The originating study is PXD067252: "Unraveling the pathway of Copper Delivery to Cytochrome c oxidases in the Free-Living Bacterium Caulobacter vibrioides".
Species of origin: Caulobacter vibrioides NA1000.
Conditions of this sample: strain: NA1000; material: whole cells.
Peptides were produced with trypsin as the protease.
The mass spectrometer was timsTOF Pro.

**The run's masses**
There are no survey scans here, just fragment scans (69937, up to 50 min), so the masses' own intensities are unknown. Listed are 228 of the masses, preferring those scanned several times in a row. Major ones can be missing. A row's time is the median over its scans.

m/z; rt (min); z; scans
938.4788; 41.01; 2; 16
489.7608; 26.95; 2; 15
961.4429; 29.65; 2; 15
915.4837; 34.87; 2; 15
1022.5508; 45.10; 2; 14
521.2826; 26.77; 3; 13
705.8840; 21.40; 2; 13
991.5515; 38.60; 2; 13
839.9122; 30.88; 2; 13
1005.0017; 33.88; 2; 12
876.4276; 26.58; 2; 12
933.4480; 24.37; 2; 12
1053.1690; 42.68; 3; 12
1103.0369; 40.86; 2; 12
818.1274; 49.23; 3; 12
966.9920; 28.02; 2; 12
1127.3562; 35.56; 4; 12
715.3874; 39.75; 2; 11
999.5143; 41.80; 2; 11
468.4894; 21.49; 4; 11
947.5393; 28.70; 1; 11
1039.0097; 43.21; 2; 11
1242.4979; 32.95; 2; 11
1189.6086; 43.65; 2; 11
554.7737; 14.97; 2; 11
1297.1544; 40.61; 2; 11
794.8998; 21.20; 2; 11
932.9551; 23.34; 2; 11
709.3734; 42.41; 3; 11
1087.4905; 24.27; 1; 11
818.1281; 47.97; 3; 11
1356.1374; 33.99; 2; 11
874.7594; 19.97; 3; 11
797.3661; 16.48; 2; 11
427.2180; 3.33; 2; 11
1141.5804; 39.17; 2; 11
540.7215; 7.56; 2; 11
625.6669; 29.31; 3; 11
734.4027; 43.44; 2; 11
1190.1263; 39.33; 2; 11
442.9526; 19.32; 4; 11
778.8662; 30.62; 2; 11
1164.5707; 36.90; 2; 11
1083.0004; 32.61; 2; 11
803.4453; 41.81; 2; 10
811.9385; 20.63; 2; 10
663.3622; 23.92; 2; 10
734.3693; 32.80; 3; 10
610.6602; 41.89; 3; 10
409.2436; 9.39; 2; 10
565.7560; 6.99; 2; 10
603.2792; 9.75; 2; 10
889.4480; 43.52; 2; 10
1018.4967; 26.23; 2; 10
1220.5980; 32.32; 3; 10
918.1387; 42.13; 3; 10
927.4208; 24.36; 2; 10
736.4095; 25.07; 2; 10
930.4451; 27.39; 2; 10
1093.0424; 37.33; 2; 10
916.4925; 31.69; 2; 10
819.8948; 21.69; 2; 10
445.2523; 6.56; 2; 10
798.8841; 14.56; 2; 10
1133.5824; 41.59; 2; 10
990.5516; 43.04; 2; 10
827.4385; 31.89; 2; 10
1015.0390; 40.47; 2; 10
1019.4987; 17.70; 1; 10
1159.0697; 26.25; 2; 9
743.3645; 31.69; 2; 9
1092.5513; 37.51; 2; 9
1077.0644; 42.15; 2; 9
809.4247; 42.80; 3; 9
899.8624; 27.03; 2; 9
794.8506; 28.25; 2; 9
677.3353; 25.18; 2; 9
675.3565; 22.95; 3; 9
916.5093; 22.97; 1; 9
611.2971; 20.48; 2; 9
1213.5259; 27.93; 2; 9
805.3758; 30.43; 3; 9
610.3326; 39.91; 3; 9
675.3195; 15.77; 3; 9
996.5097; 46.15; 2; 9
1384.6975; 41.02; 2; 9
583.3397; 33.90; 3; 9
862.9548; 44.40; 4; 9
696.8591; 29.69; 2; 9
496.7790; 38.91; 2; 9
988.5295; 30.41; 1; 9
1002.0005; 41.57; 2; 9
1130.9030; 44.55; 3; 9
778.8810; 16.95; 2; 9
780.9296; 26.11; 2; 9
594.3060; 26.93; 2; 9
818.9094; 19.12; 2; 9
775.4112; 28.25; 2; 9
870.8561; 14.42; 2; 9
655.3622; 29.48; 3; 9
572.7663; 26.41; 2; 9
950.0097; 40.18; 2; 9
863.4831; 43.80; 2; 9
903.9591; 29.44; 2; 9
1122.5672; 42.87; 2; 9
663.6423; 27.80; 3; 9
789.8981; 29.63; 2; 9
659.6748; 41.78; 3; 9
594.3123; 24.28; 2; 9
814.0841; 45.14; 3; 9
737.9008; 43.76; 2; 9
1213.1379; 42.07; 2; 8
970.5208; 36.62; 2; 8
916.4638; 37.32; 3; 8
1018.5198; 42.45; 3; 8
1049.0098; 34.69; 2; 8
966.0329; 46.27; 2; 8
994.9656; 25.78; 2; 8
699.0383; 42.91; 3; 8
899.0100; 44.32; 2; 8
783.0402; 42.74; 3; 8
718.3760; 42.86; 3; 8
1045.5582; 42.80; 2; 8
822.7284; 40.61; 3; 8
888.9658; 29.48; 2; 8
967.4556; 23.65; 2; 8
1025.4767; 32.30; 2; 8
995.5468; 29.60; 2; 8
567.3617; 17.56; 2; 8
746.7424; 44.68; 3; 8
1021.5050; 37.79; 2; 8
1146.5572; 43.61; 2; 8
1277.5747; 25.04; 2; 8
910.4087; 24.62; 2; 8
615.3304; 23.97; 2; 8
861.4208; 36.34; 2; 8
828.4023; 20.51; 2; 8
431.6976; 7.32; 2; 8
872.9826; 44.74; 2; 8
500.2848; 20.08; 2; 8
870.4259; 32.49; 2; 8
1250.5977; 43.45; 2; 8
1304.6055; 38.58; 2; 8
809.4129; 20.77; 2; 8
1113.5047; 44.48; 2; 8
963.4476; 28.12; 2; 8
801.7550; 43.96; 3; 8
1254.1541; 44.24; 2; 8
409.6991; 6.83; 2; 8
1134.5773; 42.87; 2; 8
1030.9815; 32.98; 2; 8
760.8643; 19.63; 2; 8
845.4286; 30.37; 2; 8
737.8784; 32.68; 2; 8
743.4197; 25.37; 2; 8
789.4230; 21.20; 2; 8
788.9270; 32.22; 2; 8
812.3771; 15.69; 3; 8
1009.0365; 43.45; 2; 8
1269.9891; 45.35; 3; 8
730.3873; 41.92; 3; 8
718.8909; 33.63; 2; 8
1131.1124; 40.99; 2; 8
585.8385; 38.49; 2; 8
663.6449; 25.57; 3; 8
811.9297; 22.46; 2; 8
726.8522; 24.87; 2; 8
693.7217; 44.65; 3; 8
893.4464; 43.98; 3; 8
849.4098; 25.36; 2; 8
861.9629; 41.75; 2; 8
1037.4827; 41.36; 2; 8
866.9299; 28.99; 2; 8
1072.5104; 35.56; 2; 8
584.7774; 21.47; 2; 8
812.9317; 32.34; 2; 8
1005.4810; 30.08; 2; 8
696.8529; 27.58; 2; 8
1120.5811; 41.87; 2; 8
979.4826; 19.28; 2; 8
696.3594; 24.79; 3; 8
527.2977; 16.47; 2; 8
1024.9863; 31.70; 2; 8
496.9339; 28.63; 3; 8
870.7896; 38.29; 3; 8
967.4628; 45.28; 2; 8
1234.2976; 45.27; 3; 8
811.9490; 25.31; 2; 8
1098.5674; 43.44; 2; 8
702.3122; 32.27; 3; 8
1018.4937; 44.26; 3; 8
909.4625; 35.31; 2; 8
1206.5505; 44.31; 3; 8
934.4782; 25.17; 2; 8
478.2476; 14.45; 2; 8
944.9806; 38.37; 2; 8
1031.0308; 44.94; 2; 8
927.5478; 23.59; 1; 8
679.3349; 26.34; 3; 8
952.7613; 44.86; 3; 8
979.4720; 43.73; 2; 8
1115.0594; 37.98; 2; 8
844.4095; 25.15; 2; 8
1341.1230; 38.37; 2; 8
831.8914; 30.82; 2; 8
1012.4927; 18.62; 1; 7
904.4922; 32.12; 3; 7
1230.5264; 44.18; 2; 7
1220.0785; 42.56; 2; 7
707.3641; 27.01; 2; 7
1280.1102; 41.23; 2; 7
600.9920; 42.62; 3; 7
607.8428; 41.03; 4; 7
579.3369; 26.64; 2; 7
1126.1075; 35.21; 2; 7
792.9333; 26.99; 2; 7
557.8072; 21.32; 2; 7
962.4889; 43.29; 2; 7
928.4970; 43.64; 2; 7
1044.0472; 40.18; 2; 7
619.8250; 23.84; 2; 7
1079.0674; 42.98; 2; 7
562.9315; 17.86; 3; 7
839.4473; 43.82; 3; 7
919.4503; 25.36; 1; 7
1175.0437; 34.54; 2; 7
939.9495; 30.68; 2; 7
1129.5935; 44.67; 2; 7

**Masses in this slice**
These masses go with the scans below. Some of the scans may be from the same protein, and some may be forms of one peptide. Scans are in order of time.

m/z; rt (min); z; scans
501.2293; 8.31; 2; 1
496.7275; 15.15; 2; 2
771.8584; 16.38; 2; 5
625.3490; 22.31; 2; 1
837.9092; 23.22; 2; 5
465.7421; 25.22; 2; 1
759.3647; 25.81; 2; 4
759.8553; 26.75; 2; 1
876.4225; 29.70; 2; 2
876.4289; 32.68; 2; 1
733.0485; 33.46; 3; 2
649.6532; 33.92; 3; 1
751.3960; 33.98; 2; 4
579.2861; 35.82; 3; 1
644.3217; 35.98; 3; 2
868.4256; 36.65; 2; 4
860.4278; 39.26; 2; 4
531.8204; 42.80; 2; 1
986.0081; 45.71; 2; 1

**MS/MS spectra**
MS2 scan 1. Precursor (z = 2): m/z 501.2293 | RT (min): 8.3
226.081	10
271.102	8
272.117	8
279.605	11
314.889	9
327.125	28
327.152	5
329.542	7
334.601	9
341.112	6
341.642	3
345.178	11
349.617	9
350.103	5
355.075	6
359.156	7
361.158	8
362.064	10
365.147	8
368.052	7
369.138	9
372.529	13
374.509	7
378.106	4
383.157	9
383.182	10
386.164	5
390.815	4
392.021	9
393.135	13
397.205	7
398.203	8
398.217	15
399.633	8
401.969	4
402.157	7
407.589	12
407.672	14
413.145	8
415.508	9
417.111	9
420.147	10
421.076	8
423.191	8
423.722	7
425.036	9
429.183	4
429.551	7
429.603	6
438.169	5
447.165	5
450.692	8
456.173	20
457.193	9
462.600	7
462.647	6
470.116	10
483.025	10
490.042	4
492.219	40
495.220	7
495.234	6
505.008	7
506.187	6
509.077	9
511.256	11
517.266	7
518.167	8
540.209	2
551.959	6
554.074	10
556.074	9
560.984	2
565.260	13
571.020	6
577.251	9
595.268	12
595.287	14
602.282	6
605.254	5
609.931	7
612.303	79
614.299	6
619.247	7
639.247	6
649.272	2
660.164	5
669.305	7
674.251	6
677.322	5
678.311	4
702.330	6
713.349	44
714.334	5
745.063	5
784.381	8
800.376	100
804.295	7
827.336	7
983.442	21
Peak assignments: 397.205 is y3 +SYK, 511.256 is y4 +N, 612.303 is y5 +T, 713.349 is y6 +T, 800.376 is y7 +S, 605.254 is b6, 595.268 is y5-NH3, 271.102 is b3-H2O, 492.219 is p-H2O++, 365.147 is int. NSY
Proposed peptide: SNSTTNSYK, secure

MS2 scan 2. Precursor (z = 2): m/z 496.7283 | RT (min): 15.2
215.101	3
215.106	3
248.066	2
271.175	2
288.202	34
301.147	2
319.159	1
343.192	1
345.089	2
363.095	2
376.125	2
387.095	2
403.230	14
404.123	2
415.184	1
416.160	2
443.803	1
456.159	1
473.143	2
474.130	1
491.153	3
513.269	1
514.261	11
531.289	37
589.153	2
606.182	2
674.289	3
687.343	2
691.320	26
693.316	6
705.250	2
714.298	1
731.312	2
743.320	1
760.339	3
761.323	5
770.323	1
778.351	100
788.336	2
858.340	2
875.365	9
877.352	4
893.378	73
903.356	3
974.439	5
Peak assignments: 288.202 is y2 +LR, 403.230 is y3 +D, 531.289 is y4 +Q, 691.320 is y5 +C(+57.02), 778.351 is y6 +S, 893.378 is y7 +D, 215.101 is b2 +VD, 705.250 is b6, 271.175 is y2-NH3, 514.261 is y4-NH3, 674.289 is y5-NH3, 760.339 is y6-H2O, 761.323 is y6-NH3, 875.365 is y7-H2O, 345.089 is int. DSC(+57.02)-H2O, 363.095 is int. DSC(+57.02), 376.125 is int. SC(+57.02)Q, 404.123 is int. C(+57.02)QD, 491.153 is int. DSC(+57.02)Q
Proposed peptide: VDSC(+57.02)QDLR, secure

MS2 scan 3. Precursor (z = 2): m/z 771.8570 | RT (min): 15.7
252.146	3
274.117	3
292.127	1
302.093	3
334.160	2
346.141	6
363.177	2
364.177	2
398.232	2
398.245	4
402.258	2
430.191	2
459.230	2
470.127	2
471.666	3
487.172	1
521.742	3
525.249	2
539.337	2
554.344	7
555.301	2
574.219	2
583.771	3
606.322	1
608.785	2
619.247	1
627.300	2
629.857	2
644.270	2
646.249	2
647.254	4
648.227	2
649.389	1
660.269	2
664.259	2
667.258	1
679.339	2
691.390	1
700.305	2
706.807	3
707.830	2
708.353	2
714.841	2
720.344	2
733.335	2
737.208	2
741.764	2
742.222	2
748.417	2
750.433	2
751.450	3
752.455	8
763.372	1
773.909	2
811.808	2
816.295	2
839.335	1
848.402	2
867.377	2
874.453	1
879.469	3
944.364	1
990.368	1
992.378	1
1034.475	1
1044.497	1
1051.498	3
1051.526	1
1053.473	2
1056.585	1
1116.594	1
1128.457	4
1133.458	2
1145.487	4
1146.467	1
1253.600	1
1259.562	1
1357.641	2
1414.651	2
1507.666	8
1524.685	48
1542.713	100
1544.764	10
Peak assignments: 398.245 is y4, 554.344 is y5 +R, 691.390 is y6 +H, 748.417 is y7 +G, 879.469 is y8 +M, 1051.498 is y10 +GN(+0.98), 1414.651 is y13 +YAE, 707.830 is y13++, 292.127 is b2 +QY, 664.259 is b6, 1145.487 is b10, 1034.475 is y10-NH3, 274.117 is b2-H2O, 346.141 is b3-NH3, 646.249 is b6-H2O, 1128.457 is b10-NH3, 1542.713 is p
Proposed peptide: QYAEGN(+0.98)MGHRPGPK, probable

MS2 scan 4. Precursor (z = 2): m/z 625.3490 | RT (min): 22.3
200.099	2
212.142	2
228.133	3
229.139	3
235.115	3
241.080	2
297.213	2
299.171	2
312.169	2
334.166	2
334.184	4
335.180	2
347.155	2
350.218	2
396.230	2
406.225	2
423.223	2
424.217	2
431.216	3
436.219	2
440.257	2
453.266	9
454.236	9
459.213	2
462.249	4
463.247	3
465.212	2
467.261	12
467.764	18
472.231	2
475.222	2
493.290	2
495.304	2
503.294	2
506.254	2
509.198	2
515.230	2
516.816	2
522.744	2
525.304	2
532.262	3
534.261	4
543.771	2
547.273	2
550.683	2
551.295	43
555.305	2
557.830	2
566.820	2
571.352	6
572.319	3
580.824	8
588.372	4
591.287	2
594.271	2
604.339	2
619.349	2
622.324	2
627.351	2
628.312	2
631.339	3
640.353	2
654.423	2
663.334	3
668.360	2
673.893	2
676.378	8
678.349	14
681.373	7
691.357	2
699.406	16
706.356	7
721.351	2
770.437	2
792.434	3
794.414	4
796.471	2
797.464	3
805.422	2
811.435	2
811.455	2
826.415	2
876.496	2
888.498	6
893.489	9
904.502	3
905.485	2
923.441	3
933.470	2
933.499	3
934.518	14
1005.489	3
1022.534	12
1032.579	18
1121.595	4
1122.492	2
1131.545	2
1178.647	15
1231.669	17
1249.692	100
Peak assignments: 454.236 is y4, 551.295 is y5 +P, 792.434 is y7 +LQ, 893.489 is y8 +T, 1022.534 is y9 +E, 1121.595 is y10 +V, 571.352 is b5, 699.406 is b6 +Q, 796.471 is b7 +P, 933.499 is b8 +H, 467.261 is b8++, 1032.579 is b9 +V, 580.824 is b10++ +Q, 299.171 is y3-H2O, 534.261 is y5-NH3, 1005.489 is y9-NH3, 440.257 is b4-H2O, 572.319 is b10-NH3++, 1249.692 is p, 462.249 is int. QPHV
Proposed peptide: KVETLQPHVQA, secure

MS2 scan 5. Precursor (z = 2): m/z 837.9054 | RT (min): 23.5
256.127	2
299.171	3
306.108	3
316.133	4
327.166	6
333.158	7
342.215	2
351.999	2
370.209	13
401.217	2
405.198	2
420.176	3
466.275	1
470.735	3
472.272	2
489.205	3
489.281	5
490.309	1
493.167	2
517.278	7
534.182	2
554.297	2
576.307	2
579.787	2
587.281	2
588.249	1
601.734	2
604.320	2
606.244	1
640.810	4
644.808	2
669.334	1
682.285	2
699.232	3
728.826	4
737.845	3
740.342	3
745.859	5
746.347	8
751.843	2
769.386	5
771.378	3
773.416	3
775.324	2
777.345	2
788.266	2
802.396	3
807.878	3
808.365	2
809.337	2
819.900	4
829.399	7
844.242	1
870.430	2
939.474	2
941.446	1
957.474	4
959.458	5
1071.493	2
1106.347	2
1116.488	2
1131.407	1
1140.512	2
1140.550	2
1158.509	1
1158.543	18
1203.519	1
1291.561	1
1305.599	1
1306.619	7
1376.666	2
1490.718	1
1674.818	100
Peak assignments: 466.275 is y3 +YKR, 769.386 is y6 +TN(+0.98)S, 870.430 is y7 +T, 957.474 is y8 +S, 1071.493 is y9 +N, 1158.543 is y10 +S, 1305.599 is y11 +F, 1376.666 is y12 +A, 745.859 is y13++ +N, 802.396 is y14++ +I, 299.171 is b3 +AIN, 370.209 is b4 +A, 517.278 is b5 +F, 604.320 is b6 +S, 1140.512 is y10-H2O, 587.281 is b6-NH3, 342.215 is a4, 489.281 is a5, 829.399 is p-NH3++, 1674.818 is p, 333.158 is int. NAF
Proposed peptide: AINAFSNSTTN(+0.98)SYKR, probable

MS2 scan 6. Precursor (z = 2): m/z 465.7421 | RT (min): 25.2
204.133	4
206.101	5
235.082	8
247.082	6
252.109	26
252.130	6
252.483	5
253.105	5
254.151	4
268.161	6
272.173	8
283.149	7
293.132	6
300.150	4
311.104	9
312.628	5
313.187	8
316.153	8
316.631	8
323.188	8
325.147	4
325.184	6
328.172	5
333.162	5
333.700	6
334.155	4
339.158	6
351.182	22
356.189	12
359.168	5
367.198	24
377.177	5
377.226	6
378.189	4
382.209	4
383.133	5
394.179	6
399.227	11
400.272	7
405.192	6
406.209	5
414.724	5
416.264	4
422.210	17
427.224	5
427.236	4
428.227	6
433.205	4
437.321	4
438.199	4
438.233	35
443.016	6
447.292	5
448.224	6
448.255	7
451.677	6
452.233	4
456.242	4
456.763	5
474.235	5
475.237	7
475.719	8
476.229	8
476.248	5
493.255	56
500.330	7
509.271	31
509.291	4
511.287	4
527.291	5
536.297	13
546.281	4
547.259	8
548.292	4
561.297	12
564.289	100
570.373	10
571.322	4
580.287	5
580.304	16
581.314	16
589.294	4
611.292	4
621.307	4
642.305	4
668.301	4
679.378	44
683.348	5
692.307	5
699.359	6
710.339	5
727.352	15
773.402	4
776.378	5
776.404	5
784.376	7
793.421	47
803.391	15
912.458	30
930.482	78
Peak assignments: 204.133 is y2 +GK, 367.198 is y3 +Y, 438.233 is y4 +A, 509.271 is y5 +A, 580.304 is y6 +A, 679.378 is y7 +V, 793.421 is y8 +N, 252.109 is b2 +HN, 351.182 is b3 +V, 422.210 is b4 +A, 493.255 is b5 +A, 564.289 is b6 +A, 727.352 is b7 +Y, 784.376 is b8 +G, 776.404 is y8-NH3, 235.082 is b2-NH3, 333.162 is b3-H2O, 334.155 is b3-NH3, 405.192 is b4-NH3, 475.237 is b5-H2O, 476.229 is b5-NH3, 546.281 is b6-H2O, 547.259 is b6-NH3, 323.188 is a3, 536.297 is a6, 699.359 is a7, 930.482 is p, 313.187 is int. VAAA
Proposed peptide: HNVAAAYGK, secure

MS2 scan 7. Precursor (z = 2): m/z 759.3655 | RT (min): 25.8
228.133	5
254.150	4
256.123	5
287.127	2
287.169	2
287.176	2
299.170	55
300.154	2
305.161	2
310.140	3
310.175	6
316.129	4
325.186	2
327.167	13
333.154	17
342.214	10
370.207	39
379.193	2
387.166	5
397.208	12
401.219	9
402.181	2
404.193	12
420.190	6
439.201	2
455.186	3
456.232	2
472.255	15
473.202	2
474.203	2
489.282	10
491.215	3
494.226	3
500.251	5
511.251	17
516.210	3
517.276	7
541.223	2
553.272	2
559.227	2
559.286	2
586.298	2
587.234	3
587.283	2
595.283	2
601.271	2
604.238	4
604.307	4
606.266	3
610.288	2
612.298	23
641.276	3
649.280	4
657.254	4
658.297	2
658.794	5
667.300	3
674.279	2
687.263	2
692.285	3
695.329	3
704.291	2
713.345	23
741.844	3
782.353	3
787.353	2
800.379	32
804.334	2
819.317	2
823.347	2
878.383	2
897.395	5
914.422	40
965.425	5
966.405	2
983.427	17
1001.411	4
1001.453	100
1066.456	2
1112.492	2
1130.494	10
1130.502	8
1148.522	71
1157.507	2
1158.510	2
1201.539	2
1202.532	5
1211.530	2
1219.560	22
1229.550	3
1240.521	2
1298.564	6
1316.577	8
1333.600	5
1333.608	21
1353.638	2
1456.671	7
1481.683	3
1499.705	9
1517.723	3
Against scan 1, this peptide measures about 516.27 Da heavier. Recurring here: scan 1's y3, y4, y5, y6 and y7.
Peak assignments: 310.175 is y2 +YK, 397.208 is y3 +S, 511.251 is y4 +N, 612.298 is y5 +T, 713.345 is y6 +T, 800.379 is y7 +S, 914.422 is y8 +N, 1001.453 is y9 +S, 1148.522 is y10 +F, 1219.560 is y11 +A, 610.288 is y11++, 1333.600 is y12 +N, 667.300 is y12++, 299.170 is b3 +AIN, 370.207 is b4 +A, 517.276 is b5 +F, 604.307 is b6 +S, 379.193 is y3-H2O, 494.226 is y4-NH3, 695.329 is y6-H2O, 897.395 is y8-NH3, 1130.502 is y10-H2O, 1201.539 is y11-H2O, 1202.532 is y11-NH3, 601.271 is y11-H2O++, 1316.577 is y12-NH3, 658.297 is y12-H2O++, 658.794 is y12-NH3++, 500.251 is b5-NH3, 586.298 is b6-H2O, 587.283 is b6-NH3, 342.214 is a4, 489.282 is a5, 1517.723 is p, 228.133 is int. IN, 333.154 is int. NAF, 420.190 is int. NAFS
Proposed peptide: AINAFSNSTTNSYK, secure

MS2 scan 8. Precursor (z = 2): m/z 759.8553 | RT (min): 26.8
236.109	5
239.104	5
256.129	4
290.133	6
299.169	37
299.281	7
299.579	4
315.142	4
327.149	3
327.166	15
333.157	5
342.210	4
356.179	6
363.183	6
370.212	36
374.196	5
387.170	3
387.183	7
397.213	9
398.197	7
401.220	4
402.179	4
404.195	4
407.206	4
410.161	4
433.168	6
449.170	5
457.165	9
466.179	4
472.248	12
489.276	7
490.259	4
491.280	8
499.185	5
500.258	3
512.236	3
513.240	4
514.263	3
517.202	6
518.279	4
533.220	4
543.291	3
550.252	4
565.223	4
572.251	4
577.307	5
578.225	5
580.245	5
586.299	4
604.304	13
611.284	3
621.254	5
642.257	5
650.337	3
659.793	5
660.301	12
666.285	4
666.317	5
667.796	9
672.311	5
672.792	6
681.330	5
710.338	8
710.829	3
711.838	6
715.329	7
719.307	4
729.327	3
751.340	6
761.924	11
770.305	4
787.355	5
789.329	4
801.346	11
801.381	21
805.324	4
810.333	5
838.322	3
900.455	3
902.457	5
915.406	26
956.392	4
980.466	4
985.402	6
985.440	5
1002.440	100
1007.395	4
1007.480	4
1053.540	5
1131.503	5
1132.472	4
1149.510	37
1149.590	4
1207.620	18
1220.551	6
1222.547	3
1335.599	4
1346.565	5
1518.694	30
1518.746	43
Relative to scan 7, this peptide measures about 0.98 Da heavier. Recurring here: that scan's b3, b4, b6 and y3. Moved by the same mass: scan 7's y4 to 512.236, y8 to 915.406, y9 to 1002.440, y10 to 1149.510, y11 to 1220.551.
Peak assignments: 397.213 is y3 +SYK, 512.236 is y4 +N(+0.98), 915.406 is y8, 1002.440 is y9 +S, 1149.510 is y10 +F, 1220.551 is y11 +A, 667.796 is y12++ +N, 299.169 is b3 +AIN, 370.212 is b4 +A, 604.304 is b6 +FS, 1007.480 is b10, 985.402 is y9-NH3, 1131.503 is y10-H2O, 1132.472 is y10-NH3, 715.329 is y13-H2O++, 500.258 is b5-NH3, 586.299 is b6-H2O, 751.340 is p-NH3++, 290.133 is int. STT, 333.157 is int. NAF
Proposed peptide: AINAFSNSTTN(+0.98)SYK, probable

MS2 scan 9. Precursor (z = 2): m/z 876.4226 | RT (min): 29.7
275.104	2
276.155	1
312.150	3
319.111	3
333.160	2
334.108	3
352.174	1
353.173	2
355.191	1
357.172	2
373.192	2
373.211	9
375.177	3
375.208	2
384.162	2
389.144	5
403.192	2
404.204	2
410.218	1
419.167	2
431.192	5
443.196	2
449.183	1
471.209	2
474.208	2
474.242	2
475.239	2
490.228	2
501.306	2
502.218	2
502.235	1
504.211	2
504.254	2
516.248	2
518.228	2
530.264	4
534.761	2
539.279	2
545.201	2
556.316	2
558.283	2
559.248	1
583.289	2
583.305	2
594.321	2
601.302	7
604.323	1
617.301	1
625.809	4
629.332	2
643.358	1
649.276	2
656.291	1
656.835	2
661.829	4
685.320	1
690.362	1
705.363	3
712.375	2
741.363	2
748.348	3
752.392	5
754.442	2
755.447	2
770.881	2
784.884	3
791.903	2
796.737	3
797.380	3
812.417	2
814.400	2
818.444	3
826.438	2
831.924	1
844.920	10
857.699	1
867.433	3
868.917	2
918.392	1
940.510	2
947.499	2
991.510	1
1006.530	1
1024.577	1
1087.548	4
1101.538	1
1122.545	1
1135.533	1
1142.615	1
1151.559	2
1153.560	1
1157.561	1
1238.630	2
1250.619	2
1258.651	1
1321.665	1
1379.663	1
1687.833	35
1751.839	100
Peak assignments: 276.155 is y2 +EK, 373.211 is y3 +P, 501.306 is y4 +K, 705.363 is y6 +GM(+15.99), 818.444 is y7 +L, 947.499 is y8 +E, 474.242 is y8++, 1151.559 is y10 +M(+15.99)G, 1250.619 is y11 +V, 625.809 is y11++, 1321.665 is y12 +A, 431.192 is b4, 502.235 is b5 +A, 601.302 is b6 +V, 748.348 is b7 +M(+15.99), 1379.663 is b13, 355.191 is y3-H2O, 940.510 is y9-CH4SO, 1087.548 is y10-CH4SO, 617.301 is y11-NH3++, 583.289 is b6-H2O, 741.363 is b8-CH4SO, 867.433 is p-H2O++, 1751.839 is p
Proposed peptide: GEMLAVM(+15.99)GELGM(+15.99)KPEK, secure

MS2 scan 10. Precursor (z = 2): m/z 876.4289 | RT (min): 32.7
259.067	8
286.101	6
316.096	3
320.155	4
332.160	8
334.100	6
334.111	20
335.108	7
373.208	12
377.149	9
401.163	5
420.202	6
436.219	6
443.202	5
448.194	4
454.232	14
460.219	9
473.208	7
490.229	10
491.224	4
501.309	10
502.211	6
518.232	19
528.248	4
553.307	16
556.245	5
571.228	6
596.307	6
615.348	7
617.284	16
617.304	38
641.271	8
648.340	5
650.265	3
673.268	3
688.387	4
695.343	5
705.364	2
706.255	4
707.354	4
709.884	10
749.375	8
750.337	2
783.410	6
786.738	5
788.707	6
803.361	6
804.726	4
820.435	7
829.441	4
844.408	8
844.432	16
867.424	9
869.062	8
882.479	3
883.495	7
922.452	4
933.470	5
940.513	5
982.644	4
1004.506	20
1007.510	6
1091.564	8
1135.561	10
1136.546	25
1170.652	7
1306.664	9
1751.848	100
The same precursor as scan 9, but 3 min later. A modification may sit on another residue here, which would move the fragments between the two sites. Shared peaks include that scan's y3, y4 and y6.
Peak assignments: 373.208 is y3 +PEK, 501.309 is y4 +K, 648.340 is y5 +M(+15.99), 705.364 is y6 +G, 1004.506 is y9 +GEL, 1135.561 is y10 +M, 709.884 is y13++ +LAV, 783.410 is y14++ +M(+15.99), 334.111 is b3 +GEM(+15.99), 518.232 is b5 +LA, 617.304 is b6 +V, 803.361 is b15++, 883.495 is y8-CH4SO, 940.513 is y9-CH4SO, 316.096 is b3-H2O, 454.232 is b5-CH4SO, 844.432 is p-CH4SO++, 867.424 is p-H2O++, 1751.848 is p
Proposed peptide: GEM(+15.99)LAVMGELGM(+15.99)KPEK, probable

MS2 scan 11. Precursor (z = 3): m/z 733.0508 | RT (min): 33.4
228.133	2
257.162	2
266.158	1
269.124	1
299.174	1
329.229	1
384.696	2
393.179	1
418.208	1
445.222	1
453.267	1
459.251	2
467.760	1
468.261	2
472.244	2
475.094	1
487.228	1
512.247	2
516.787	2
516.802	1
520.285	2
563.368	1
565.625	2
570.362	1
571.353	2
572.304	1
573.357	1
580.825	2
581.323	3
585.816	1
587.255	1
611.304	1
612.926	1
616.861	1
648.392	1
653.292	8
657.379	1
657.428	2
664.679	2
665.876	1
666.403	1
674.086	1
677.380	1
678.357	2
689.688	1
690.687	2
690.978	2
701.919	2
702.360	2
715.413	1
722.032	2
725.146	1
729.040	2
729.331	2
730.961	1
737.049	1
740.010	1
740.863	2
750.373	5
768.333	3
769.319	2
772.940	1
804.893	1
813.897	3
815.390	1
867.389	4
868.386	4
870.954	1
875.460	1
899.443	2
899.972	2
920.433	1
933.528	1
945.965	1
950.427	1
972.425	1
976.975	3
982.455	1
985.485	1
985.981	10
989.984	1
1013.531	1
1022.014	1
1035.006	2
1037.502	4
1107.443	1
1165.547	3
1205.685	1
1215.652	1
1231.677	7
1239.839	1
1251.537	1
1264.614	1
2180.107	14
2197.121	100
Peak assignments: 653.292 is y5, 867.389 is y7 +VD, 1037.502 is y9 +AV, 1165.547 is y10 +Q, 1264.614 is y11 +V, 813.897 is y14++ +QPH, 985.485 is y17++ +ETL, 1035.006 is y18++ +V, 571.353 is b5, 933.528 is b8 +QPH, 516.802 is b9++ +V, 580.825 is b10++ +Q, 1231.677 is b11 +A, 665.876 is b12++ +V, 715.413 is b13++ +V, 772.940 is b14++ +D, 740.863 is y13-H2O++, 804.893 is y14-H2O++, 976.975 is y17-NH3++, 572.304 is b10-NH3++, 2197.121 is p, 868.386 is y7 isotope
Proposed peptide: KVETLQPHVQAVVDSDFER, probable

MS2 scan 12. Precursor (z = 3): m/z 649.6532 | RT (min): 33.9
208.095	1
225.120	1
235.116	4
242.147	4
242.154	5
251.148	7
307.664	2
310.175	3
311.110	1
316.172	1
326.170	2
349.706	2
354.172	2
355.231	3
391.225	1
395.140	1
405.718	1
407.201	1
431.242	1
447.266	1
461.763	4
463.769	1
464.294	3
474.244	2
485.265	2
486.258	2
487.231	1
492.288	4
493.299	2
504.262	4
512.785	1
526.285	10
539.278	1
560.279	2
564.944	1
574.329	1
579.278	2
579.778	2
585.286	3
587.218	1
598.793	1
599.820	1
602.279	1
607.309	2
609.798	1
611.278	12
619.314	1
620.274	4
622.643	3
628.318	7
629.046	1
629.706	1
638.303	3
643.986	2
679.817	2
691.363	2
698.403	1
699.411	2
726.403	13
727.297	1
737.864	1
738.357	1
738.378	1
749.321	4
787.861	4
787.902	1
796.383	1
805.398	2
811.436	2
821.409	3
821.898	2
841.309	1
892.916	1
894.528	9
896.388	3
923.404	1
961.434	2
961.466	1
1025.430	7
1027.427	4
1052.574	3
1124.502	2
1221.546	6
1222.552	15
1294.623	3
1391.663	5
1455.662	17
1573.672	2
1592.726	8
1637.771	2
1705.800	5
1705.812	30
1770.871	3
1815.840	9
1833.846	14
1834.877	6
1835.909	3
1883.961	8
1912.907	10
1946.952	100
Peak assignments: 310.175 is y2 +YK, 620.274 is y4 +M(+15.99)Y, 749.321 is y5 +E, 896.388 is y6 +F, 1025.430 is y7 +E, 1124.502 is y8 +V, 1221.546 is y9 +P, 611.278 is y9++, 679.817 is y10++ +H, 1455.662 is y11 +P, 1592.726 is y12 +H, 1705.800 is y13 +L, 1833.846 is y14 +Q, 242.147 is b2 +LQ, 355.231 is b3 +L, 492.288 is b4 +H, 726.403 is b6 +PH, 461.763 is b8++ +PV, 526.285 is b9++ +E, 599.820 is b10++ +F, 737.864 is b12++ +EM(+15.99), 1637.771 is b13 +Y, 961.434 is y7-CH4SO, 579.278 is y9-CH4SO++, 602.279 is y9-H2O++, 1391.663 is y11-CH4SO, 787.861 is y12-H2O++, 1815.840 is y14-H2O, 225.120 is b2-NH3, 464.294 is a4, 698.403 is a6, 628.318 is p-CH4SO+++, 643.986 is p-NH3+++, 1946.952 is p, 326.170 is int. PVE, 431.242 is int. PHPV, 560.279 is int. PHPVE, 587.218 is int. FEM(+15.99)Y, 579.778 is y9-CH4SO++ isotope
Proposed peptide: LQLHPHPVEFEM(+15.99)YYK, secure

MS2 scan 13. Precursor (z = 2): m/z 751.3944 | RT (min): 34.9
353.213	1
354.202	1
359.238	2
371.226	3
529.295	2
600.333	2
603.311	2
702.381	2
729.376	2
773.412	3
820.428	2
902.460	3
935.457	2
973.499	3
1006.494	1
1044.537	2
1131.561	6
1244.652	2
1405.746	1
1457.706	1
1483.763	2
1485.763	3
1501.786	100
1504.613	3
Peak assignments: 359.238 is y3 +AIR, 603.311 is y5 +ED, 702.381 is y6 +V, 773.412 is y7 +A, 902.460 is y8 +E, 973.499 is y9 +A, 1044.537 is y10 +A, 1131.561 is y11 +S, 1244.652 is y12 +I, 371.226 is b3 +KEI, 529.295 is b5 +SA, 600.333 is b6 +A, 729.376 is b7 +E, 353.213 is b3-H2O, 354.202 is b3-NH3, 1501.786 is p
Proposed peptide: KEISAAEAVEDAIR, secure

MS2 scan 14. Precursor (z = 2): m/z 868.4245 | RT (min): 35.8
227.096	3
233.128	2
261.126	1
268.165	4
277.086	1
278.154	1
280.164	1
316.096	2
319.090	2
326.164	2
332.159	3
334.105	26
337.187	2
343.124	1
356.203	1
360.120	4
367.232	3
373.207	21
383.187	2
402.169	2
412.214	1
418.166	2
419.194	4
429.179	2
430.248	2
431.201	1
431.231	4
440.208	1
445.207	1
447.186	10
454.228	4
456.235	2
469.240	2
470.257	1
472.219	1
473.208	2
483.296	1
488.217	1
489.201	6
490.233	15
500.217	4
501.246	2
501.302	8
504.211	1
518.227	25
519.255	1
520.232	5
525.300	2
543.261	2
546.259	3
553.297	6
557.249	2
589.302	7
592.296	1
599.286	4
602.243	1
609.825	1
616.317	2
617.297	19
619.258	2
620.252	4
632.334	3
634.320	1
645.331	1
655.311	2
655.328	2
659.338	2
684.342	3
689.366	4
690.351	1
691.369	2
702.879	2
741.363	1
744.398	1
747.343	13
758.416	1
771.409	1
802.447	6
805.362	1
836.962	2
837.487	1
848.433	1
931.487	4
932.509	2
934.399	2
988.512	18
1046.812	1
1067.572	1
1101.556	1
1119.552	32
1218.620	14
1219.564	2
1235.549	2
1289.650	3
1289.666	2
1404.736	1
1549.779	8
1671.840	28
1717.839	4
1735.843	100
Compared with scan 9, this peptide measures about 16.00 Da lighter. Shared peaks include scan 9's y3 and y4. Shifted by that mass: that scan's y6 to 689.366, y7 to 802.447, y8 to 931.487.
Peak assignments: 373.207 is y3 +PEK, 501.302 is y4 +K, 689.366 is y6 +GM, 802.447 is y7 +L, 931.487 is y8 +E, 988.512 is y9 +G, 1119.552 is y10 +M, 1218.620 is y11 +V, 1289.666 is y12 +A, 645.331 is y12++, 1549.779 is y14 +M(+15.99)L, 334.105 is b3 +GEM(+15.99), 447.186 is b4 +L, 518.227 is b5 +A, 617.297 is b6 +V, 805.362 is b8 +MG, 934.399 is b9 +E, 1235.549 is b12 +LGM, 483.296 is y4-H2O, 316.096 is b3-H2O, 429.179 is b4-H2O, 454.228 is b5-CH4SO, 500.217 is b5-H2O, 553.297 is b6-CH4SO, 599.286 is b6-H2O, 684.342 is b7-CH4SO, 741.363 is b8-CH4SO, 419.194 is a4, 490.233 is a5, 589.302 is a6, 1735.843 is p, 261.126 is int. M(+15.99)L, 277.086 is int. EM(+15.99), 430.248 is int. LGMK, 431.231 is int. M(+15.99)LAV
Proposed peptide: GEM(+15.99)LAVMGELGMKPEK, secure

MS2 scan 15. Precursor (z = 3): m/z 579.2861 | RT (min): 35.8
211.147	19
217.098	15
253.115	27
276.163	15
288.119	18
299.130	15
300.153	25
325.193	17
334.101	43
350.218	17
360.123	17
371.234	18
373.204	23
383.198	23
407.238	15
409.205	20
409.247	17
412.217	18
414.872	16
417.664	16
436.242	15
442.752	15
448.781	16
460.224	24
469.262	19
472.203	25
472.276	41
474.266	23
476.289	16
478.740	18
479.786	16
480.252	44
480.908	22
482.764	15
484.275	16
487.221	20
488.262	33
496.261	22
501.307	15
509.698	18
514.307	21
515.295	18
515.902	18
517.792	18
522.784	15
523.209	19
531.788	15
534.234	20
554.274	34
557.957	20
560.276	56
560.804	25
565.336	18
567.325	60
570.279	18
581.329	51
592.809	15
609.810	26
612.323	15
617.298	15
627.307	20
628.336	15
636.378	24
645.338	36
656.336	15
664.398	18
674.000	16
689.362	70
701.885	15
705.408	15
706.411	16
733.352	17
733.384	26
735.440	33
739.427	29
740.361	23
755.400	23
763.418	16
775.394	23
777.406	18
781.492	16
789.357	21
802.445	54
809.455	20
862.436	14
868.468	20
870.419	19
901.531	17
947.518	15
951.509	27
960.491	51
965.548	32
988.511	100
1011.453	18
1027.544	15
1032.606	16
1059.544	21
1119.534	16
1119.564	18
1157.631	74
The same neutral mass as scan 14, in a different charge state and at about the same time. Recurring here: that scan's b6, y3, y4, y6, y7, y9, y10 and y12++.
Peak assignments: 373.204 is y3 +PEK, 501.307 is y4 +K, 689.362 is y6 +GM, 802.445 is y7 +L, 988.511 is y9 +GE, 1119.564 is y10 +M, 560.276 is y10++, 609.810 is y11++ +V, 645.338 is y12++ +A, 701.885 is y13++ +L, 775.394 is y14++ +M(+15.99), 334.101 is b3 +GEM(+15.99), 617.298 is b6 +LAV, 484.275 is y4-NH3, 300.153 is int. GEL
Proposed peptide: GEM(+15.99)LAVMGELGMKPEK, secure

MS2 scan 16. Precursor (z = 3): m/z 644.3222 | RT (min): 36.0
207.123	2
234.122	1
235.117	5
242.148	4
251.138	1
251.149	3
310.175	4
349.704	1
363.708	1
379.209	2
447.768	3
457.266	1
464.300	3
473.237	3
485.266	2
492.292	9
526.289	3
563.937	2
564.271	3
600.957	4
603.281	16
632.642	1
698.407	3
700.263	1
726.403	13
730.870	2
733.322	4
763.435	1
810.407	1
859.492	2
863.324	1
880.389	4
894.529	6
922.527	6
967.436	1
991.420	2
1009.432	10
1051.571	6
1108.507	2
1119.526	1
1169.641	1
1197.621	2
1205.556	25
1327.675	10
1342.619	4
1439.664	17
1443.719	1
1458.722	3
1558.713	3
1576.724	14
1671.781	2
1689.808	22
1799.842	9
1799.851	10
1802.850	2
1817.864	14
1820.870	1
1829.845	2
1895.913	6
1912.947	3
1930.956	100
Against scan 12, the neutral mass is about 15.99 Da lighter. The peaks in common include scan 12's b2, b4, b6, b9++ and y2. Shifted by that mass: that scan's y5 to 733.322, y6 to 880.389, y7 to 1009.432, y8 to 1108.507, y9 to 1205.556.
Peak assignments: 310.175 is y2 +YK, 473.237 is y3 +Y, 733.322 is y5 +EM, 880.389 is y6 +F, 1009.432 is y7 +E, 1108.507 is y8 +V, 1205.556 is y9 +P, 603.281 is y9++, 1342.619 is y10 +H, 1439.664 is y11 +P, 1576.724 is y12 +H, 1689.808 is y13 +L, 563.937 is y13+++, 1817.864 is y14 +Q, 242.148 is b2 +LQ, 492.292 is b4 +LH, 726.403 is b6 +PH, 363.708 is b6++, 922.527 is b8 +PV, 1051.571 is b9 +E, 526.289 is b9++, 1327.675 is b11 +FE, 1458.722 is b12 +M, 991.420 is y7-H2O, 1558.713 is y12-H2O, 1671.781 is y13-H2O, 1799.851 is y14-H2O, 464.300 is a4, 698.407 is a6, 894.529 is a8, 1930.956 is p, 207.123 is int. HP-CO, 235.117 is int. HP, 251.149 is int. LH, 379.209 is int. QLH
Proposed peptide: LQLHPHPVEFEMYYK, secure

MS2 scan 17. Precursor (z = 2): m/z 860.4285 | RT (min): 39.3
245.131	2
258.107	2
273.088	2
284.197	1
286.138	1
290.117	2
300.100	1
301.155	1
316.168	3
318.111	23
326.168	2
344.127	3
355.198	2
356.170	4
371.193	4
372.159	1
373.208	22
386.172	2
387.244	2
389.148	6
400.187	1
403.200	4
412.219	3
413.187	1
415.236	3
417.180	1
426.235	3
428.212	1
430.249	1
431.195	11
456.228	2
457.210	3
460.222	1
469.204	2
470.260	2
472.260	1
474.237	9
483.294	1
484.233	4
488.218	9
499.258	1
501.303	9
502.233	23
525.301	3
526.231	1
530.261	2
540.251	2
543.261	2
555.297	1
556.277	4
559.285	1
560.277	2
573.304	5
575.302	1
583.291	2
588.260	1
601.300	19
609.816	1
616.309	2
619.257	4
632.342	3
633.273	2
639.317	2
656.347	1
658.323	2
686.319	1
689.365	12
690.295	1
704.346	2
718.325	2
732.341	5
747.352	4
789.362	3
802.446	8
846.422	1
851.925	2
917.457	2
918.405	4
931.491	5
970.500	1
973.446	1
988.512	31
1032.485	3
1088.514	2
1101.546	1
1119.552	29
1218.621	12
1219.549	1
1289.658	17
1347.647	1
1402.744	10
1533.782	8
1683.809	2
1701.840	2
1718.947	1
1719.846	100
Against scan 14, this peptide measures about 15.99 Da lighter. Shared peaks include scan 14's y4, y6, y7, y8, y9, y10, y11 and y12. Shifted by that mass: scan 14's b3 to 318.111, b4 to 431.195, b5 to 502.233, b6 to 601.300, b8 to 789.362.
Peak assignments: 373.208 is y3 +PEK, 501.303 is y4 +K, 632.342 is y5 +M, 689.365 is y6 +G, 802.446 is y7 +L, 931.491 is y8 +E, 988.512 is y9 +G, 1119.552 is y10 +M, 560.277 is y10++, 1218.621 is y11 +V, 609.816 is y11++, 1289.658 is y12 +A, 1402.744 is y13 +L, 1533.782 is y14 +M, 318.111 is b3 +GEM, 431.195 is b4 +L, 502.233 is b5 +A, 601.300 is b6 +V, 732.341 is b7 +M, 789.362 is b8 +G, 918.405 is b9 +E, 1088.514 is b11 +LG, 1219.549 is b12 +M, 1347.647 is b13 +K, 355.198 is y3-H2O, 483.294 is y4-H2O, 970.500 is y9-H2O, 1101.546 is y10-H2O, 300.100 is b3-H2O, 413.187 is b4-H2O, 583.291 is b6-H2O, 290.117 is a3, 403.200 is a4, 474.237 is a5, 573.304 is a6, 704.346 is a7, 1719.846 is p, 245.131 is int. ML, 284.197 is int. LAV, 316.168 is int. MLA, 415.236 is int. MLAV, 417.180 is int. VMGE, 430.249 is int. LGMK
Proposed peptide: GEMLAVMGELGMKPEK, secure

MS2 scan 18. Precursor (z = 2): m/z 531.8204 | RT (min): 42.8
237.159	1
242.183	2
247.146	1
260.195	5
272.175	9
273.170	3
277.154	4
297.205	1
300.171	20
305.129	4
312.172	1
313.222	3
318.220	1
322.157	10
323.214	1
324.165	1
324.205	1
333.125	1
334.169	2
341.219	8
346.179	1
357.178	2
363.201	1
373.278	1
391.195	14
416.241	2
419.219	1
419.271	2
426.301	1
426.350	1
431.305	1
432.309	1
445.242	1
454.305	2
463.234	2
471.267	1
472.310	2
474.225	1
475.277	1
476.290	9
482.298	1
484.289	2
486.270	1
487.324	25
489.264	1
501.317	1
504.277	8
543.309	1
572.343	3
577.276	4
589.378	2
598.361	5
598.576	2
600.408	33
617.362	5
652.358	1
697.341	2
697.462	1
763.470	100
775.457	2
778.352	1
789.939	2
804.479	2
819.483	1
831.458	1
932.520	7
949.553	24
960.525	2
Peak assignments: 260.195 is y2 +IK, 373.278 is y3 +I, 487.324 is y5 +GG, 600.408 is y6 +I, 763.470 is y7 +Y, 949.553 is y8 +W, 475.277 is y8++, 300.171 is b2 +LW, 463.234 is b3 +Y, 932.520 is y8-NH3, 272.175 is a2, 277.154 is int. YI, 341.219 is int. IGGI, 391.195 is int. YIGG
Proposed peptide: LWYIGGIIK, secure

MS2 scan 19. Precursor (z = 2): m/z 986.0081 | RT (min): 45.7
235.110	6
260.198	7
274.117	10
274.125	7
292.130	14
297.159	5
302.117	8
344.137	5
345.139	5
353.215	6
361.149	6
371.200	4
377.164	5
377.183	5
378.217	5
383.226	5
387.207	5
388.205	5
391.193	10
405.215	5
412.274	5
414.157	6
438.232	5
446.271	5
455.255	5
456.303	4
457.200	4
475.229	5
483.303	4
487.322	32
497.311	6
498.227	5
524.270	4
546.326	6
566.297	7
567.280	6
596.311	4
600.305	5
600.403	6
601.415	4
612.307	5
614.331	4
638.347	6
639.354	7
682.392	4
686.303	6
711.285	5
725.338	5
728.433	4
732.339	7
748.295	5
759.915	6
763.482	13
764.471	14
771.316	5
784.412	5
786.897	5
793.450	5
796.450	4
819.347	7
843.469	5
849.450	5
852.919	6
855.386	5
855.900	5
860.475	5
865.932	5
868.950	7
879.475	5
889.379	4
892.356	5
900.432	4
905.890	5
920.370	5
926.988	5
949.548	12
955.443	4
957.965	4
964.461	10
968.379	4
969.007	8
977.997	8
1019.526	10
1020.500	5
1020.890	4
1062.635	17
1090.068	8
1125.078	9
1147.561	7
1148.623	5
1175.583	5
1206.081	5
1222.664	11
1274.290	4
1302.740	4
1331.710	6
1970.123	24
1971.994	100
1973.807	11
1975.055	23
Relative to scan 18, the neutral mass is about 908.38 Da heavier. Shared peaks include scan 18's y2, y5, y6, y7 and y8.
Peak assignments: 260.198 is y2 +IK, 487.322 is y5 +GGI, 600.403 is y6 +I, 763.482 is y7 +Y, 949.548 is y8 +W, 1062.635 is y9 +L, 1222.664 is y10 +C(+57.02), 868.950 is y15++, 235.110 is b2 +YA, 292.130 is b3 +G, 405.215 is b4 +L, 274.117 is b3-H2O, 387.207 is b4-H2O, 892.356 is b8-NH3
Proposed peptide: YAGLSQEC(+57.02)LWYIGGIIK, secure

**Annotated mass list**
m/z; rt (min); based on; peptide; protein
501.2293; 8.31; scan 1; SNSTTNSYK; glnA
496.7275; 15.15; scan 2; VDSC(+57.02)QDLR; glnA
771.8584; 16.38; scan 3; QYAEGN(+0.98)MGHRPGPK; glnA
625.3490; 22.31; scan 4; KVETLQPHVQA; Amidase family protein (A0A0H3C7T1)
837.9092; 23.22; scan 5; AINAFSNSTTN(+0.98)SYKR; glnA
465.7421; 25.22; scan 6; HNVAAAYGK; glnA
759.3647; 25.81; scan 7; AINAFSNSTTNSYK; glnA
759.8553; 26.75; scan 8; AINAFSNSTTN(+0.98)SYK; glnA
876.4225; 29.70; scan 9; GEMLAVM(+15.99)GELGM(+15.99)KPEK; glnA
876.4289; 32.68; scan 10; GEM(+15.99)LAVMGELGM(+15.99)KPEK; glnA
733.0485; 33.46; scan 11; KVETLQPHVQAVVDSDFER; Amidase family protein (A0A0H3C7T1)
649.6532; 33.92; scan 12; LQLHPHPVEFEM(+15.99)YYK; glnA
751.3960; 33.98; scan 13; KEISAAEAVEDAIR; Amidase family protein (A0A0H3C7T1)
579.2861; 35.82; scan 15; GEM(+15.99)LAVMGELGMKPEK; glnA
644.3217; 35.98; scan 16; LQLHPHPVEFEMYYK; glnA
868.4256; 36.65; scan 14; GEM(+15.99)LAVMGELGMKPEK; glnA
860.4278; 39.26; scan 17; GEMLAVMGELGMKPEK; glnA
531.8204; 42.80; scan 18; LWYIGGIIK; glnA
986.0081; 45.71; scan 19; YAGLSQEC(+57.02)LWYIGGIIK; glnA

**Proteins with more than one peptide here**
- Scans 1, 2, 3, 5, 6, 7, 8, 9, 10, 12, 14, 15, 16, 17, 18 and 19: 10 peptides of Glutamine synthetase (glnA, A0A0H3C9D7). These scans cover residues 165-178, 187-210, 244-252, 288-304, 308-322 and 454-468 of its 469 residues.
- Scans 4, 11 and 13: 3 peptides of Amidase family protein (CCNA_01384, A0A0H3C7T1). These scans cover residues 48-80 of its 495 residues.